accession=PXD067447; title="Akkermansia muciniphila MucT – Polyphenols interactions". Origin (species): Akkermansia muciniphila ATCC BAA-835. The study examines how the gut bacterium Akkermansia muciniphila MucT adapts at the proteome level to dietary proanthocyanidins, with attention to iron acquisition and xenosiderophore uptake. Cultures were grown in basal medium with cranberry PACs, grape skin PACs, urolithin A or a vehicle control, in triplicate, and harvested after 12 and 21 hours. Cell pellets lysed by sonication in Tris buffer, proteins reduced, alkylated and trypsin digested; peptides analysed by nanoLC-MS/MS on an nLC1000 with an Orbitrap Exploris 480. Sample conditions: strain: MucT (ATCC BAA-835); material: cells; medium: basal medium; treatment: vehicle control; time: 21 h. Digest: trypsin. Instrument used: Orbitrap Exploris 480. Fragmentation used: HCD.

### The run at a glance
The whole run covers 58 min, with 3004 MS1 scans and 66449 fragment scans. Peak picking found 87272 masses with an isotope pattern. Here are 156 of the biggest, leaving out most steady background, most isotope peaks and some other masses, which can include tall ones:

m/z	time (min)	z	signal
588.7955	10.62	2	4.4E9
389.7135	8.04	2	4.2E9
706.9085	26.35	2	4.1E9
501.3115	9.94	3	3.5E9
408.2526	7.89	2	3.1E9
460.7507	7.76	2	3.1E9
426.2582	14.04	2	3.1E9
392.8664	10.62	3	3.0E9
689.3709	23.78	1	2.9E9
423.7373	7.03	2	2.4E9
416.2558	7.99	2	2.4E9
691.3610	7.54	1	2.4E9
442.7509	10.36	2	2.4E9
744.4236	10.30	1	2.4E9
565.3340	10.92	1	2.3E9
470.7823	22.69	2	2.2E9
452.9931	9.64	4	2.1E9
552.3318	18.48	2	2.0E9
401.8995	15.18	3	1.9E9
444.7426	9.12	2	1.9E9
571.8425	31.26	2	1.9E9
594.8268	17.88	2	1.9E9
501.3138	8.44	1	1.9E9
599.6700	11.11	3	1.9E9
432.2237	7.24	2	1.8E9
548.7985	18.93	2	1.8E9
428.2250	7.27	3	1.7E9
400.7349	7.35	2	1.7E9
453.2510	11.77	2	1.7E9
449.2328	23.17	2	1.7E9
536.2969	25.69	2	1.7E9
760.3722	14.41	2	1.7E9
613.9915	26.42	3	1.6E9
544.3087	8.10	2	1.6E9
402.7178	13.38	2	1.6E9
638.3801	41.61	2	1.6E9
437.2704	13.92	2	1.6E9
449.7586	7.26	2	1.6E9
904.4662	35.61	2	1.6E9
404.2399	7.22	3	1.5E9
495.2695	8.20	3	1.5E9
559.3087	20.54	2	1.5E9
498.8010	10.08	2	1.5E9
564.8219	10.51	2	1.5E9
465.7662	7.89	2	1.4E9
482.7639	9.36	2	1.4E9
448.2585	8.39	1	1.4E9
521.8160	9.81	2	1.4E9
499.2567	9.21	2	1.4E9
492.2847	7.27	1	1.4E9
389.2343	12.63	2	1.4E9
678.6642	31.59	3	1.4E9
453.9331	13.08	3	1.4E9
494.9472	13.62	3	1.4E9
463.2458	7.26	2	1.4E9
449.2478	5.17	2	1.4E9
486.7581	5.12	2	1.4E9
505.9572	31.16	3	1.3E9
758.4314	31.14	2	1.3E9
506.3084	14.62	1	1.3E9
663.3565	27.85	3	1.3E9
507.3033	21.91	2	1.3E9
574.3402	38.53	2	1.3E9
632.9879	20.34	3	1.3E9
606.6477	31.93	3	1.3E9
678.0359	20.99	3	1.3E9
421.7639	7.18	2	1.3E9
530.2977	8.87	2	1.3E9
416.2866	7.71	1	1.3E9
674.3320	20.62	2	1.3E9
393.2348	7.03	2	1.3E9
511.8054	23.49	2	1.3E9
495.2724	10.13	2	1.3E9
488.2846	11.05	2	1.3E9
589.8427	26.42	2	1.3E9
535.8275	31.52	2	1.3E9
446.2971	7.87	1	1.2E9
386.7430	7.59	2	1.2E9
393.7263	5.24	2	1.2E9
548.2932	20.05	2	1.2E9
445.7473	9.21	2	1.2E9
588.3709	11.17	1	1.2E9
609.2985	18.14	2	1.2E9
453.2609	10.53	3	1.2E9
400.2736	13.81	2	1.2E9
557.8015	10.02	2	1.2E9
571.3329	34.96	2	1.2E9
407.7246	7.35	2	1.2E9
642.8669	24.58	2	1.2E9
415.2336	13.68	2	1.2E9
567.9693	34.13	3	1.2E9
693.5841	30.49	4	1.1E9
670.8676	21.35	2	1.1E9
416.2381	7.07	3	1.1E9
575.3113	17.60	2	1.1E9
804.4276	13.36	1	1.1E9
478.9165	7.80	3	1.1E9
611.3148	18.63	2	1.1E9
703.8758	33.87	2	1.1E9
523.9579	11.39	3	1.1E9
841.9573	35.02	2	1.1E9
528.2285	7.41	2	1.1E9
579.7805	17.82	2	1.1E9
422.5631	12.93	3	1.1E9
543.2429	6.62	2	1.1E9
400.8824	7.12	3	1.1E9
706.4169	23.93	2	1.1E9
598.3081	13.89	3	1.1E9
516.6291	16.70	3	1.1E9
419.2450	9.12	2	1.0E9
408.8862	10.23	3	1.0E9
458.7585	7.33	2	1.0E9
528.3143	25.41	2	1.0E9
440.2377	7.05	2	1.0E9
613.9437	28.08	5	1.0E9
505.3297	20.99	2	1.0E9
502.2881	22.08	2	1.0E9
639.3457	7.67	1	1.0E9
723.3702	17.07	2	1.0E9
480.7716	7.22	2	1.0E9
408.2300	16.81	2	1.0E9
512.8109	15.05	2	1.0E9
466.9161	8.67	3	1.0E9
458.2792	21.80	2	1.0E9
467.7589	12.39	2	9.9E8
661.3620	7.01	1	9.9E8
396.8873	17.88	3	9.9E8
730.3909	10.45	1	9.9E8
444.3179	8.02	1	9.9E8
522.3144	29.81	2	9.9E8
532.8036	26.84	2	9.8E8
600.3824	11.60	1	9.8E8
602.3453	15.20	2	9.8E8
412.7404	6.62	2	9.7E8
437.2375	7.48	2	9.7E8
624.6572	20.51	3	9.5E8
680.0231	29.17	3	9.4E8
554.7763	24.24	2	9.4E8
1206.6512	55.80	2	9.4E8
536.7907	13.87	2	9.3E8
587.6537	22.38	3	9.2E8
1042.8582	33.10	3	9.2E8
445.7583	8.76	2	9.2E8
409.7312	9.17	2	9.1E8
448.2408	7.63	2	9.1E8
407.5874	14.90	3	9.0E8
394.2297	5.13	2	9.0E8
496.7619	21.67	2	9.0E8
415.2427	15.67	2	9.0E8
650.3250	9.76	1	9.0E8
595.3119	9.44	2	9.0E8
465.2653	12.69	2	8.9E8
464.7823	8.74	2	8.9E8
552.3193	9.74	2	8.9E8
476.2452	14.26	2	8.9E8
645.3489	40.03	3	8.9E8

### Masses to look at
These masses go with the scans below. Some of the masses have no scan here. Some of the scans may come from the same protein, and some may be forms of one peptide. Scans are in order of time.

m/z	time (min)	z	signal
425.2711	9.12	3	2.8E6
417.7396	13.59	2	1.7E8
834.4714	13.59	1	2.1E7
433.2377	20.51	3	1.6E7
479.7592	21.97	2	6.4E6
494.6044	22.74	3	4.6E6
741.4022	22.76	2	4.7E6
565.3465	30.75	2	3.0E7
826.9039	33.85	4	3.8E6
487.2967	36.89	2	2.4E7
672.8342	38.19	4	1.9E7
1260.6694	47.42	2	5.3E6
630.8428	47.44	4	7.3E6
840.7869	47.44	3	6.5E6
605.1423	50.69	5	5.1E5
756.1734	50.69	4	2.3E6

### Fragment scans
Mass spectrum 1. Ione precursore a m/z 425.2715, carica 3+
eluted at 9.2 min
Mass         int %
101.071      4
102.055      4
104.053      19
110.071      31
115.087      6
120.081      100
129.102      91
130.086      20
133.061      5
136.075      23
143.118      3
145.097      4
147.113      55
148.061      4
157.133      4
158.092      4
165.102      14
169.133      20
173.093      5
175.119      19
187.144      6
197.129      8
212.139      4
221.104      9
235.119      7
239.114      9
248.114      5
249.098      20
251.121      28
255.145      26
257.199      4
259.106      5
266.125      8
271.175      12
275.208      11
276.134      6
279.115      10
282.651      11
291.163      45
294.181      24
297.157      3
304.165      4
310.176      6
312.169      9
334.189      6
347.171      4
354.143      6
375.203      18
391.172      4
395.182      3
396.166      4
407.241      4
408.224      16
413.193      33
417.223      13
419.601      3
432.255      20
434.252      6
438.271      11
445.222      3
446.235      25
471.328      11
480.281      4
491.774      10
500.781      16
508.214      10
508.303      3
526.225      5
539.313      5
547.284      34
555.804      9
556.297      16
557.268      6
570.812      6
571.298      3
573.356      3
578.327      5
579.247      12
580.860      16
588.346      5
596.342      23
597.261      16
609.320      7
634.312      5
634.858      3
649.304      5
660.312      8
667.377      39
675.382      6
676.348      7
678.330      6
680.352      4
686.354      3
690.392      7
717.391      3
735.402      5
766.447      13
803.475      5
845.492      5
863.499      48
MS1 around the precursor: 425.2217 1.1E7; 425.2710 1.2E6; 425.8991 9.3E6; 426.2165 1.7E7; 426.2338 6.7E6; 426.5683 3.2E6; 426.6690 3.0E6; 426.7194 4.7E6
First choice: none found
A peptide near this m/z would explain some peaks: FQHPVAGTYKK, 3+, precursor 425.90. Ions: y1 (147.11), y2 (275.21), b2 (276.13), b3 (413.19), y3 (438.27), y5 (596.34), y6 (667.38), b6 (680.35), y7 (766.45), y8 (863.50)

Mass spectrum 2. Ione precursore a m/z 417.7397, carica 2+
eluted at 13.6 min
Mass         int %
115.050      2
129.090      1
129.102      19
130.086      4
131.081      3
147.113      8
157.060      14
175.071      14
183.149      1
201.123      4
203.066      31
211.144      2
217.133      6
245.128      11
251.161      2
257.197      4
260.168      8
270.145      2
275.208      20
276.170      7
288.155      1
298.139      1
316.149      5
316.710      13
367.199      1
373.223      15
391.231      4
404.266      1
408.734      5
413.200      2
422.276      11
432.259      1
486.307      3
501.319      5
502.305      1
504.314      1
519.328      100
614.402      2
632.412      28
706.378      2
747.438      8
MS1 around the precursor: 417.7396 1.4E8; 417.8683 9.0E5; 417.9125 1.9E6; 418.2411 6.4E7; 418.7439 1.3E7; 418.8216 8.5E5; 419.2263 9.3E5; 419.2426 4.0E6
First choice: SDLPFKK
Assignment confidence: near certain
Peak identities: y1-H2O (129.10), y1-NH3 (130.09), y1 (147.11), a2 (175.07), internal-LP-CO (183.15), b2 (203.07), internal-LP (211.14), internal-PF-CO (217.13), internal-PF (245.13), y2-H2O (257.20), y4^2 (260.17), y2 (275.21), internal-FK (276.17), a3 (288.16), b3-H2O (298.14), b3 (316.15), y5^2 (316.71), internal-PFK (373.22), y3-H2O (404.27), parent-H2O^2 (408.73), b4 (413.20), y3 (422.28), internal-LPFK (486.31), y4-H2O (501.32), y4-NH3 (502.31), y4 (519.33), y5 (632.41), y6 (747.44)

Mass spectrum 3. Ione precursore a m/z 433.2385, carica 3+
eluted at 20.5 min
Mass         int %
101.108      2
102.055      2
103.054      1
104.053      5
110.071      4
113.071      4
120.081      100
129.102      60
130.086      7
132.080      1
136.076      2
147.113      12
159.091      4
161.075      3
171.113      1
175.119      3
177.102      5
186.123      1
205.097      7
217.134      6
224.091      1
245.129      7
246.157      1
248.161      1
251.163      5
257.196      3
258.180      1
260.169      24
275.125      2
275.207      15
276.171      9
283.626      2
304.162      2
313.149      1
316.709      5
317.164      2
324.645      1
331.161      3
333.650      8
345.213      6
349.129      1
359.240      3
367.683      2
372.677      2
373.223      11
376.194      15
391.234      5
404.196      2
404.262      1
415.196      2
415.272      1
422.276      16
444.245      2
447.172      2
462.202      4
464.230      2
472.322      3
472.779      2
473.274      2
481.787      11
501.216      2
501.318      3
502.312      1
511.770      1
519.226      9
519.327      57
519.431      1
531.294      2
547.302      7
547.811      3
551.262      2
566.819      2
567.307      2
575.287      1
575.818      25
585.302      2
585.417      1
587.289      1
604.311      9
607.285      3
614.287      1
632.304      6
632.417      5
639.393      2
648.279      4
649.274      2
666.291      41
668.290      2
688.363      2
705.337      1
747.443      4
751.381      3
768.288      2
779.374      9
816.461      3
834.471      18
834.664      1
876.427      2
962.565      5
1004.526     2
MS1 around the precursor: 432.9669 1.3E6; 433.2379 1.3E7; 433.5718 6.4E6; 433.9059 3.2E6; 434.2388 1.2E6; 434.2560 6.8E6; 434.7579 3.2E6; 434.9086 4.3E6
Relative to scan 2, this peptide measures about 463.23 Da heavier. The peaks in common include scan 2's y1, y2, y3, y4, y4^2, y5, y5^2 and y6. Shifted by that mass: that scan's b2 to 666.29 (b6 here), b3 to 779.37 (b7 here), b4 to 876.43 (b8 here).
First choice: FGMKSDLPFKK
Assignment confidence: near certain
Peak identities: imm(K) (101.11), imm(M) (104.05), imm(F) (120.08), y1-H2O (129.10), y1-NH3 (130.09), y1 (147.11), a2 (177.10), b2 (205.10), internal-PF-CO (217.13), internal-PF (245.13), y2-H2O (257.20), y2-NH3 (258.18), y4^2 (260.17), y2 (275.21), internal-FK (276.17), internal-KSD-H2O (313.15), y5^2 (316.71), internal-GMK (317.16), b6-H2O^2 (324.65), internal-KSD (331.16), b6^2 (333.65), internal-PFK (373.22), internal-GMKS (404.20), y3-H2O (404.26), y3 (422.28), internal-KSDL (444.25), internal-MKSD (462.20), b4 (464.23), y8-H2O^2 (472.78), y8-NH3^2 (473.27), y8^2 (481.79), y4-H2O (501.32), y4 (519.33), y9^2 (547.30), b5 (551.26), y10-NH3^2 (567.31), y10^2 (575.82), y5 (632.42), b6-H2O (648.28), b6 (666.29), y6 (747.44), a7 (751.38), b7 (779.37), y7-H2O (816.46), y7 (834.47), b8 (876.43), y8 (962.57)
Probably mixed in: HHDGFCAWPTK, 3+, precursor 433.53. Ions: y2 (248.16), b2 (275.13), y3 (345.21), b4 (447.17), y4 (531.29), y6 (705.34), b7 (768.29)

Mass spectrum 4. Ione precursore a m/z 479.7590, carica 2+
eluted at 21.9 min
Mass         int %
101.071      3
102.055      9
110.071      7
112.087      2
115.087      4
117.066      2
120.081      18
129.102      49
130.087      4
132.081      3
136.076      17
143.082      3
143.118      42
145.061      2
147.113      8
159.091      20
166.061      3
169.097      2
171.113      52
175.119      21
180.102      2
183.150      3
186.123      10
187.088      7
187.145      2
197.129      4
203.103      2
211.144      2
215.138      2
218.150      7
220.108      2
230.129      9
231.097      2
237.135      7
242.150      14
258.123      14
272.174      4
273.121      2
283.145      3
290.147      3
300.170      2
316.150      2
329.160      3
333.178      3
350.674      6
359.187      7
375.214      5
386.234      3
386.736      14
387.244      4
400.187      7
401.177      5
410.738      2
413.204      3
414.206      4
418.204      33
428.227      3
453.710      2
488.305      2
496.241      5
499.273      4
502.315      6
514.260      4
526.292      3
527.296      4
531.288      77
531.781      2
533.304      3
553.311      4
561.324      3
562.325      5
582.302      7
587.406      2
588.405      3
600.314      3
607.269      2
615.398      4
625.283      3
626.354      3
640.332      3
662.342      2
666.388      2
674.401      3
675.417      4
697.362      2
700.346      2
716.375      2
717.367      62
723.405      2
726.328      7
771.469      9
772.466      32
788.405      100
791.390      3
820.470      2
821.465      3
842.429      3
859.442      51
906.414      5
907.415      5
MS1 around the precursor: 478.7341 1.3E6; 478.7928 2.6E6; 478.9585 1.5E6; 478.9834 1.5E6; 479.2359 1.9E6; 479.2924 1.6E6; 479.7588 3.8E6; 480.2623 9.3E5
First choice: VAAWIQDR
Assignment confidence: near certain
Peak identities: imm(Q) (101.07), imm(R-NH3) (112.09), internal-AA-CO (115.09), internal-AA (143.08), a2 (143.12), imm(W) (159.09), b2 (171.11), y1 (175.12), internal-AW-CO (230.13), b3 (242.15), internal-AW (258.12), internal-WI-CO (272.17), y2-NH3 (273.12), y2 (290.15), internal-WI (300.17), internal-AAW (329.16), y5-NH3^2 (350.67), y5^2 (359.19), y3-NH3 (401.18), y3 (418.20), b4 (428.23), y4-NH3 (514.26), y4 (531.29), y5-NH3 (700.35), y5 (717.37), y6 (788.41), y7 (859.44)
Probably mixed in: GSGRPLEYFDEETREK, 4+, precursor 478.98. Ions: b2 (145.06), y1 (147.11), y4 (533.30), y5 (662.34), b7 (697.36), y6 (791.39), y7 (906.41)

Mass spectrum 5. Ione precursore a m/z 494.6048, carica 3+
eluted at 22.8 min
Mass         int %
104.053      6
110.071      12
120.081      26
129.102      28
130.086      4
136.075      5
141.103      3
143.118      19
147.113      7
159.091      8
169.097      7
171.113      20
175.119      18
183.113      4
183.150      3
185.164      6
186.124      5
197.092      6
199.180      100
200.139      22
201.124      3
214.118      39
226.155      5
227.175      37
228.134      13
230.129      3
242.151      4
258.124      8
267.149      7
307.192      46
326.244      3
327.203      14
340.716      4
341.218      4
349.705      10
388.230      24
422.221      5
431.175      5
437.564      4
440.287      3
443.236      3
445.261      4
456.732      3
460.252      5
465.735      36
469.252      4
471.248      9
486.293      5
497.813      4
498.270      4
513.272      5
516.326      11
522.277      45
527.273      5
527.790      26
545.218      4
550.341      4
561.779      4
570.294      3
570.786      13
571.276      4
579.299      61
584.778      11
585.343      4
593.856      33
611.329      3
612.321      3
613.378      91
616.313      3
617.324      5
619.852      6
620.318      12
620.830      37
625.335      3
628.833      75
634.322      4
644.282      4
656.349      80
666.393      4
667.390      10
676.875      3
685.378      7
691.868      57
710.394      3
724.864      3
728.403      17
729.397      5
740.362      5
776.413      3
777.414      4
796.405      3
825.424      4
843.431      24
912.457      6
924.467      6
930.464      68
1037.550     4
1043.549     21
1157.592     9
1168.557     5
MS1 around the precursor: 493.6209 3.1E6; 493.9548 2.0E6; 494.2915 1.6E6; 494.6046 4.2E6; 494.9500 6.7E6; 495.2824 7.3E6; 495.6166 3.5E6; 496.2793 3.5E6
Compared with scan 4, the neutral mass is about 523.29 Da heavier. Recurring here: scan 4's b2, b3 and y1. Moved by the same mass, divided by the ion's charge: that scan's y5^2 to 620.83 (y10^2 here).
First choice: VAAWIQDRVGPNR
Assignment confidence: near certain
Peak identities: a2 (143.12), imm(W) (159.09), b2 (171.11), y1 (175.12), b3 (242.15), y6^2 (349.71), y4 (443.24), y8^2 (471.25), y9^2 (527.79), y10-NH3^2 (612.32), y10^2 (620.83), y11^2 (656.35), y12^2 (691.87), y7-NH3 (796.41), y8-NH3 (924.47), y9-NH3 (1037.55)

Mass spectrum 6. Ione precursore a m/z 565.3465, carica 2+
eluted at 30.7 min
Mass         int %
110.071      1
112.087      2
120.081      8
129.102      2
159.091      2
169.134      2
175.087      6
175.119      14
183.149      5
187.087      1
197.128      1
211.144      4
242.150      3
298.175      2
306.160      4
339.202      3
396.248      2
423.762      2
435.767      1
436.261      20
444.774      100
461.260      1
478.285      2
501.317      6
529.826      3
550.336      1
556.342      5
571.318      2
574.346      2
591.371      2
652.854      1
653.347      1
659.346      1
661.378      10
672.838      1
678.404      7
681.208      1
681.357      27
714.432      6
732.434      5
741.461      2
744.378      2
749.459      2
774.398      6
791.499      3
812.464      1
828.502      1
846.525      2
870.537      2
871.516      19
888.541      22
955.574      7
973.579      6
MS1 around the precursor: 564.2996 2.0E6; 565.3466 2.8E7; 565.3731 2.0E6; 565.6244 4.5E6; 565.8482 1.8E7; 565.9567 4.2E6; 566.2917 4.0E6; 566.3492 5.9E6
First choice: AGIPLSIFRR
Assignment confidence: near certain
Peak identities: imm(R-NH3) (112.09), imm(F) (120.08), y1 (175.12), internal-IP-CO (183.15), internal-IP (211.14), b3 (242.15), internal-PLS (298.18), b4 (339.20), y6^2 (396.25), y7-H2O^2 (435.77), y7-NH3^2 (436.26), y7^2 (444.77), y3-NH3 (461.26), y3 (478.29), y8^2 (501.32), y9^2 (529.83), parent-H2O^2 (556.34), y4-NH3 (574.35), y4 (591.37), y5-NH3 (661.38), y5 (678.40), internal-PLSIFR (714.43), y7-H2O (870.54), y7-NH3 (871.52), y7 (888.54), b9 (955.57)

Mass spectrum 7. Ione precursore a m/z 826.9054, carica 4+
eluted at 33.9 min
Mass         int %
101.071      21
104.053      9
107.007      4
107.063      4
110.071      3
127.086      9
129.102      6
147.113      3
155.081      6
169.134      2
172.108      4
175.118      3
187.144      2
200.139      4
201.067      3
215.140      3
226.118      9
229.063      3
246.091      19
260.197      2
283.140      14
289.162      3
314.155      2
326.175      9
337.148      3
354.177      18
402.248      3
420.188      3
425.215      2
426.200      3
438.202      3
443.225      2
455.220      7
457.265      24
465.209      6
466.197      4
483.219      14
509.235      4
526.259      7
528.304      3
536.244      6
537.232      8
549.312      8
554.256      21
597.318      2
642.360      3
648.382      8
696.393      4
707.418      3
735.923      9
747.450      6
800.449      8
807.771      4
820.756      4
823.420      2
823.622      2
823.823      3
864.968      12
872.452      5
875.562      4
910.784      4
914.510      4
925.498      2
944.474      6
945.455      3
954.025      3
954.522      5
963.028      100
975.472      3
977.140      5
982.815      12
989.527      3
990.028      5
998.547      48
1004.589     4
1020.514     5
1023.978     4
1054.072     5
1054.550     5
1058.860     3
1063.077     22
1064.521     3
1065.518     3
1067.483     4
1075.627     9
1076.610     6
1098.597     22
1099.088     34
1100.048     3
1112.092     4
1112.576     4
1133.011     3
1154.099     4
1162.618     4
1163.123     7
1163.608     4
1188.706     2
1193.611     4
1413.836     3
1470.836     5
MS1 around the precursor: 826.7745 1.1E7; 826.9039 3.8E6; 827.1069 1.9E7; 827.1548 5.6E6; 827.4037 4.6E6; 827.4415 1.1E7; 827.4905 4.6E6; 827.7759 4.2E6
First choice: no peptide assigned
A peptide near this m/z would explain some peaks: GPQAEAPVEEGPQLAEKVVFINR, 3+, precursor 826.77. Ions: b2 (155.08), y1 (175.12), b3 (283.14), y2 (289.16), b4 (354.18), y3 (402.25), b5 (483.22), y4 (549.31), b6 (554.26), y5 (648.38), y6 (747.45), y8 (1004.59), y9 (1075.63), y10 (1188.71), y13 (1470.84)

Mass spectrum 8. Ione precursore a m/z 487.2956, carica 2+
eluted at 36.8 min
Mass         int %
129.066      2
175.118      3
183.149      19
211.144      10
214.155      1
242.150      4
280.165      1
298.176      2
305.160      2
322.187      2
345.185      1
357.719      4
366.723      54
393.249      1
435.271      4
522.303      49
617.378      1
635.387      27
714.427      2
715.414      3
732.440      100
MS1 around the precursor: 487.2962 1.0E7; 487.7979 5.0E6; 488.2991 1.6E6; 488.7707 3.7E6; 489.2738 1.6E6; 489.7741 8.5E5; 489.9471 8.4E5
Relative to scan 6, this peptide measures about 156.10 Da lighter. Shared peaks include scan 6's b3 and y1. Moved by the same mass, divided by the ion's charge: that scan's y3 to 322.19 (y2 here), y4 to 435.27 (y3 here), y5 to 522.30 (y4 here), y7 to 732.44 (y6 here), y7^2 to 366.72 (y6^2 here).
First choice: AGIPLSIFR
Assignment confidence: near certain
Peak identities: b2 (129.07), y1 (175.12), internal-IP-CO (183.15), internal-IP (211.14), a3 (214.16), b3 (242.15), internal-PLS-H2O (280.17), internal-PLS (298.18), y2-NH3 (305.16), y2 (322.19), y6-H2O^2 (357.72), y6^2 (366.72), y3 (435.27), y4 (522.30), y5-H2O (617.38), y5 (635.39), y6-H2O (714.43), y6-NH3 (715.41), y6 (732.44)

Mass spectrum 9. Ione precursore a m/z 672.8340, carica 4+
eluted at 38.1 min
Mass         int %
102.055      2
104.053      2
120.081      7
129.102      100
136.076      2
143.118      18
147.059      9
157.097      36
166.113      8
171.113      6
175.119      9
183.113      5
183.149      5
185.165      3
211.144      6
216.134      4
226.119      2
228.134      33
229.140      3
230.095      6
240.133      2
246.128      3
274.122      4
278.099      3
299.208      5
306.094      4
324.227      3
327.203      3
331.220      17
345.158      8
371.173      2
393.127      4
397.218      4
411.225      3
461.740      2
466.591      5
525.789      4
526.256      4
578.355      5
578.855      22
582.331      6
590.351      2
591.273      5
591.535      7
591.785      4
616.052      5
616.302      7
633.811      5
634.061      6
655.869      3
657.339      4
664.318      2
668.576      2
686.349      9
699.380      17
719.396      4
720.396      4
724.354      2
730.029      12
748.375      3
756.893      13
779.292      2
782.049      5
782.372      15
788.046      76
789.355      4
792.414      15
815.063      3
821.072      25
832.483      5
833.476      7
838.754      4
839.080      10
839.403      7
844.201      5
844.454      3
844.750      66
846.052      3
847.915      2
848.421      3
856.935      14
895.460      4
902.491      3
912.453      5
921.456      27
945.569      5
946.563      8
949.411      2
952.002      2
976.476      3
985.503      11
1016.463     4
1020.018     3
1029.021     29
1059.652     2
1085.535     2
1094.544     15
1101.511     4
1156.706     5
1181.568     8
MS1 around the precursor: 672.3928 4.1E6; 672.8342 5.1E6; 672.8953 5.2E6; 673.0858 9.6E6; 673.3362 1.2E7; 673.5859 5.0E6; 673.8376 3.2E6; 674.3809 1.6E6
First choice: no reliable match

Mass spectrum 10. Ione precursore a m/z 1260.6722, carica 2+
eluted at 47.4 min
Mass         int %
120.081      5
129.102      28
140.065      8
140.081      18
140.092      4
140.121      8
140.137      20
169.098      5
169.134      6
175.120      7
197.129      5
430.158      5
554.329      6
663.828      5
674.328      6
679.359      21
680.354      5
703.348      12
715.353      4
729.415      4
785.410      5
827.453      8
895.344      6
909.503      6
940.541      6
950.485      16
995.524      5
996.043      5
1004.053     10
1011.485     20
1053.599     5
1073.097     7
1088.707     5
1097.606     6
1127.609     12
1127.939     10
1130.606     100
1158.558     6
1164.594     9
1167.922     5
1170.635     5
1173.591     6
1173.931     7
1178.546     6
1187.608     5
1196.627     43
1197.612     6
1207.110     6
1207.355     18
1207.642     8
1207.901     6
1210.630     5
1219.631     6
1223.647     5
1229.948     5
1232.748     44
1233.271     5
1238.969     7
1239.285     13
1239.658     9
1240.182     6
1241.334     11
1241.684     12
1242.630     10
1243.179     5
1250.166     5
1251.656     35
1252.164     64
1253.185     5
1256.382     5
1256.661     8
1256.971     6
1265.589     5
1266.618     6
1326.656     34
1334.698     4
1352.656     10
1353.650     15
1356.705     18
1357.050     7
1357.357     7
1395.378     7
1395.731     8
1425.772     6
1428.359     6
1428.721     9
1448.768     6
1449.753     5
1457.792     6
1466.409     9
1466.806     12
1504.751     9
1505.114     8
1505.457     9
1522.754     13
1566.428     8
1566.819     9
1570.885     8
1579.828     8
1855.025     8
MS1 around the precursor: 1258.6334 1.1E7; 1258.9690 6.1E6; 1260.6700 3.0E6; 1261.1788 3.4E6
First choice: FFRLDRDIPIFGLVQPMVDGGK
Assignment confidence: very likely
Peak identities: imm(F) (120.08), y1-H2O (129.10), b5 (679.36), y7 (703.35), b15^2 (909.50), b7 (950.49), b18^2 (1073.10), b19^2 (1130.61), b21^2 (1187.61), parent-H2O^2 (1251.66), parent-NH3^2 (1252.16), b10-NH3 (1256.66), y14 (1457.79), y15 (1570.89)

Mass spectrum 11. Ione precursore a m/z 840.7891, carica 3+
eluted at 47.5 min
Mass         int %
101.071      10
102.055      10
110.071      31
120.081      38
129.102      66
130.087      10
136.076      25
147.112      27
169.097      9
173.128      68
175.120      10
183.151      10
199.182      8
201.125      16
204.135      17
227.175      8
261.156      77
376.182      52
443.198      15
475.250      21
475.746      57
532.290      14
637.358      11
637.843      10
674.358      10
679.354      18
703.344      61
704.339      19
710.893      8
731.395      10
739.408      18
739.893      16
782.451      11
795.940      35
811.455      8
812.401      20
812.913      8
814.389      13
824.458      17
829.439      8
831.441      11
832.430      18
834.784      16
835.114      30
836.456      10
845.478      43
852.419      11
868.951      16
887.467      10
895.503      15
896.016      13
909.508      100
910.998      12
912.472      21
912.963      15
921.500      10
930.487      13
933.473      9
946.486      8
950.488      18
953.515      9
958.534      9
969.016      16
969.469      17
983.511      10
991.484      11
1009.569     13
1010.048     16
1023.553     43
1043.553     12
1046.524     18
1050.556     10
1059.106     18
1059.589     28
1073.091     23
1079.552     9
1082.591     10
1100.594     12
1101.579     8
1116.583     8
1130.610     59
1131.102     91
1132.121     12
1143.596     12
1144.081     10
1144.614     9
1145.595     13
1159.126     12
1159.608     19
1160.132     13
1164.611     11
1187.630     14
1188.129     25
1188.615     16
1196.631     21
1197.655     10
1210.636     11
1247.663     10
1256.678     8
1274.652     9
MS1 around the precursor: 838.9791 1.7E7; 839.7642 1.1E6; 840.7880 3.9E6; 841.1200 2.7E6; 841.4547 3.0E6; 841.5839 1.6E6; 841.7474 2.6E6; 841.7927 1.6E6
The same neutral mass as scan 10, in a different charge state and at about the same time. Recurring here: that scan's b5, b7, b15^2, b18^2, b19^2, b21^2 and y7.
First choice: FFRLDRDIPIFGLVQPMVDGGK
Assignment confidence: near certain
Peak identities: imm(Q) (101.07), imm(F) (120.08), y1-H2O (129.10), y1-NH3 (130.09), y1 (147.11), y2 (204.14), y3 (261.16), y4 (376.18), internal-PMVD (443.20), y5 (475.25), b7^2 (475.75), b8^2 (532.29), b10^2 (637.36), b5 (679.35), y7 (703.34), b11^2 (710.89), b12^2 (739.41), b13^2 (795.94), y8-NH3 (814.39), parent-H2O^3 (834.78), parent-NH3^3 (835.11), b14^2 (845.48), b15^2 (909.51), y9-H2O (912.47), y17^2 (921.50), y9 (930.49), b7-NH3 (933.47), b7 (950.49), b17^2 (1023.55), y10 (1043.55), b8-NH3 (1046.52), b18^2 (1073.09), y11 (1100.59), b19^2 (1130.61), b19^2 iso1 (1131.10), b9-NH3 (1143.60), b20^2 (1159.13), b21^2 (1187.63), b21^2 iso1 (1188.13), y12 (1247.66), b10-NH3 (1256.68)

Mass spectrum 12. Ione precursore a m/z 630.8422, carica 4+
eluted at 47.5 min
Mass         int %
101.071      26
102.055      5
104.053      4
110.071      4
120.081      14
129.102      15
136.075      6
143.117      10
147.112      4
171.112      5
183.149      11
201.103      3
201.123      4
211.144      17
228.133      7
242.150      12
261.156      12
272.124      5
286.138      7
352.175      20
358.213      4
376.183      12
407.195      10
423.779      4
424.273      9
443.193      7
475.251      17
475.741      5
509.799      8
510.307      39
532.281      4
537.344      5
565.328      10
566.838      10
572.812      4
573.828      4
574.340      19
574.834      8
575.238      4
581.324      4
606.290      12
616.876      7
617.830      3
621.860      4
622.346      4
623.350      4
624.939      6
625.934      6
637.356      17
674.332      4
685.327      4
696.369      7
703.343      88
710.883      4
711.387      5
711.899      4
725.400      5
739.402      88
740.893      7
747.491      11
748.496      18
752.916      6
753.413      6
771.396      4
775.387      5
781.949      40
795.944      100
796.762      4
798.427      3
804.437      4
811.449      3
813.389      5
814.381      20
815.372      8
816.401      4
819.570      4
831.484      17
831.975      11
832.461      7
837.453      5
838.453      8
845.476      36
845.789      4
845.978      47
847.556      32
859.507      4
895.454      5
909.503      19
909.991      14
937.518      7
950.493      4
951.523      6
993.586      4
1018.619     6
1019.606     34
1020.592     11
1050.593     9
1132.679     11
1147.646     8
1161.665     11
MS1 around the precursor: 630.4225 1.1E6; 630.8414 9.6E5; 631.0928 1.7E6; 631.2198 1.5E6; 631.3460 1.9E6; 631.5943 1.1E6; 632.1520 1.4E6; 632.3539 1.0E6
The same neutral mass as scan 11, in a different charge state and at about the same time. Shared peaks include scan 11's b13^2, b14^2, b15^2, y1, y3, y4, y5 and y7.
First choice: FFRLDRDIPIFGLVQPMVDGGK
Assignment confidence: near certain
Peak identities: imm(Q) (101.07), imm(M) (104.05), imm(F) (120.08), y1-H2O (129.10), internal-GL-CO (143.12), y1 (147.11), internal-GL (171.11), internal-IP-CO (183.15), internal-IP (211.14), internal-VQ (228.13), y3 (261.16), internal-VDG (272.12), y7^2 (352.18), internal-PIF (358.21), y4 (376.18), y8-H2O^2 (407.20), internal-PMVD (443.19), y5 (475.25), b7^2 (475.74), b8^2 (532.28), y6 (606.29), b10^2 (637.36), y7-H2O (685.33), y7 (703.34), b11^2 (710.88), b11^2 iso1 (711.39), b12^2 (739.40), b13^2 (795.94), y8-H2O (813.39), y8-NH3 (814.38), b14^2 (845.48), b14^2 iso1 (845.98), b15^2 (909.50), b7 (950.49)

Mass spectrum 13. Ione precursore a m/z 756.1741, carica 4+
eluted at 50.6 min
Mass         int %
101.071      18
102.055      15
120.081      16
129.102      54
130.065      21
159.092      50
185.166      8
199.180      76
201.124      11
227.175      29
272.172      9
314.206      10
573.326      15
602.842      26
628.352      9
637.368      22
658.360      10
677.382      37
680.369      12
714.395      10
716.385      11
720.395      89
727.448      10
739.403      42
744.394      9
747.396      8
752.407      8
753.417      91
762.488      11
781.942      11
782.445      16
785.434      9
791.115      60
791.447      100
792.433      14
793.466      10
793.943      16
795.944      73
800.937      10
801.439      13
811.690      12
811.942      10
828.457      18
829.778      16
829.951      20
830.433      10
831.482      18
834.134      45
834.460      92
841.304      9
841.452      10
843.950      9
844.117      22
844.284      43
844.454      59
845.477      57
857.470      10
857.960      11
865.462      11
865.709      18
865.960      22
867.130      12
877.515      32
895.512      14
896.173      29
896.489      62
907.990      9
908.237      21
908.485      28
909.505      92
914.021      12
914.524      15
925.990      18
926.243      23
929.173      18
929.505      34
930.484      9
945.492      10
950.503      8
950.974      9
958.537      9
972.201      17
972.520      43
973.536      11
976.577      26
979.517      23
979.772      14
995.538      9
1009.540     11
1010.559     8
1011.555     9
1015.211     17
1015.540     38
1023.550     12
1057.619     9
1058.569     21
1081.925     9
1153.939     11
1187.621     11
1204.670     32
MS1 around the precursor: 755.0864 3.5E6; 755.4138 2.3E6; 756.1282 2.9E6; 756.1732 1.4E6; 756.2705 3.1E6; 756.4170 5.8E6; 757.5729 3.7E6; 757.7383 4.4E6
Relative to scan 11, the neutral mass is about 501.32 Da heavier. The peaks in common include scan 11's b12^2, b13^2, b14^2, b15^2, b17^2 and b21^2. Shifted by that mass: that scan's y3 to 762.49 (y7 here), y4 to 877.52 (y8 here), y5 to 976.58 (y9 here), y7 to 1204.67 (y11 here).
First choice: FFRLDRDIPIFGLVQPMVDGGKLFLK
Assignment confidence: very likely
Peak identities: imm(Q) (101.07), imm(F) (120.08), y1-H2O (129.10), y11^2 (602.84), b10-H2O^2 (628.35), y12-NH3^2 (658.36), b12^2 (739.40), y7 (762.49), b13^2 (795.94), b14^2 (845.48), y8 (877.52), b15^2 (909.51), y9 (976.58), b17^2 (1023.55), b21^2 (1187.62), y11 (1204.67)

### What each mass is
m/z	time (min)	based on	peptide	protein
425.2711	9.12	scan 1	no label	-
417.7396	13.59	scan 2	SDLPFKK	nuoH
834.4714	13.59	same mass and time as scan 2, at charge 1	SDLPFKK	nuoH
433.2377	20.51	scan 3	FGMKSDLPFKK	nuoH
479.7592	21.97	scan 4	VAAWIQDR	nuoH
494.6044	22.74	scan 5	VAAWIQDRVGPNR	nuoH
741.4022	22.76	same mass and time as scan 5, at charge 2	VAAWIQDRVGPNR	nuoH
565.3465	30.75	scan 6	AGIPLSIFRR	nuoH
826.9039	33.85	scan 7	no label	-
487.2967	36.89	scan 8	AGIPLSIFR	nuoH
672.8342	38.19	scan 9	no label	-
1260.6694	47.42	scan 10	FFRLDRDIPIFGLVQPMVDGGK	nuoH
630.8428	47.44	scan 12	FFRLDRDIPIFGLVQPMVDGGK	nuoH
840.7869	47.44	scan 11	FFRLDRDIPIFGLVQPMVDGGK	nuoH
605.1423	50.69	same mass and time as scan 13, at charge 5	FFRLDRDIPIFGLVQPMVDGGKLFLK	nuoH
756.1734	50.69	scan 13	FFRLDRDIPIFGLVQPMVDGGKLFLK	nuoH

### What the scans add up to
- Scans 2, 3, 4, 5, 6, 8, 10, 11, 12 and 13: 8 peptides of NADH-quinone oxidoreductase subunit H (nuoH, B2ULY6). These scans cover residues 49-82 and 101-126 of its 422 residues.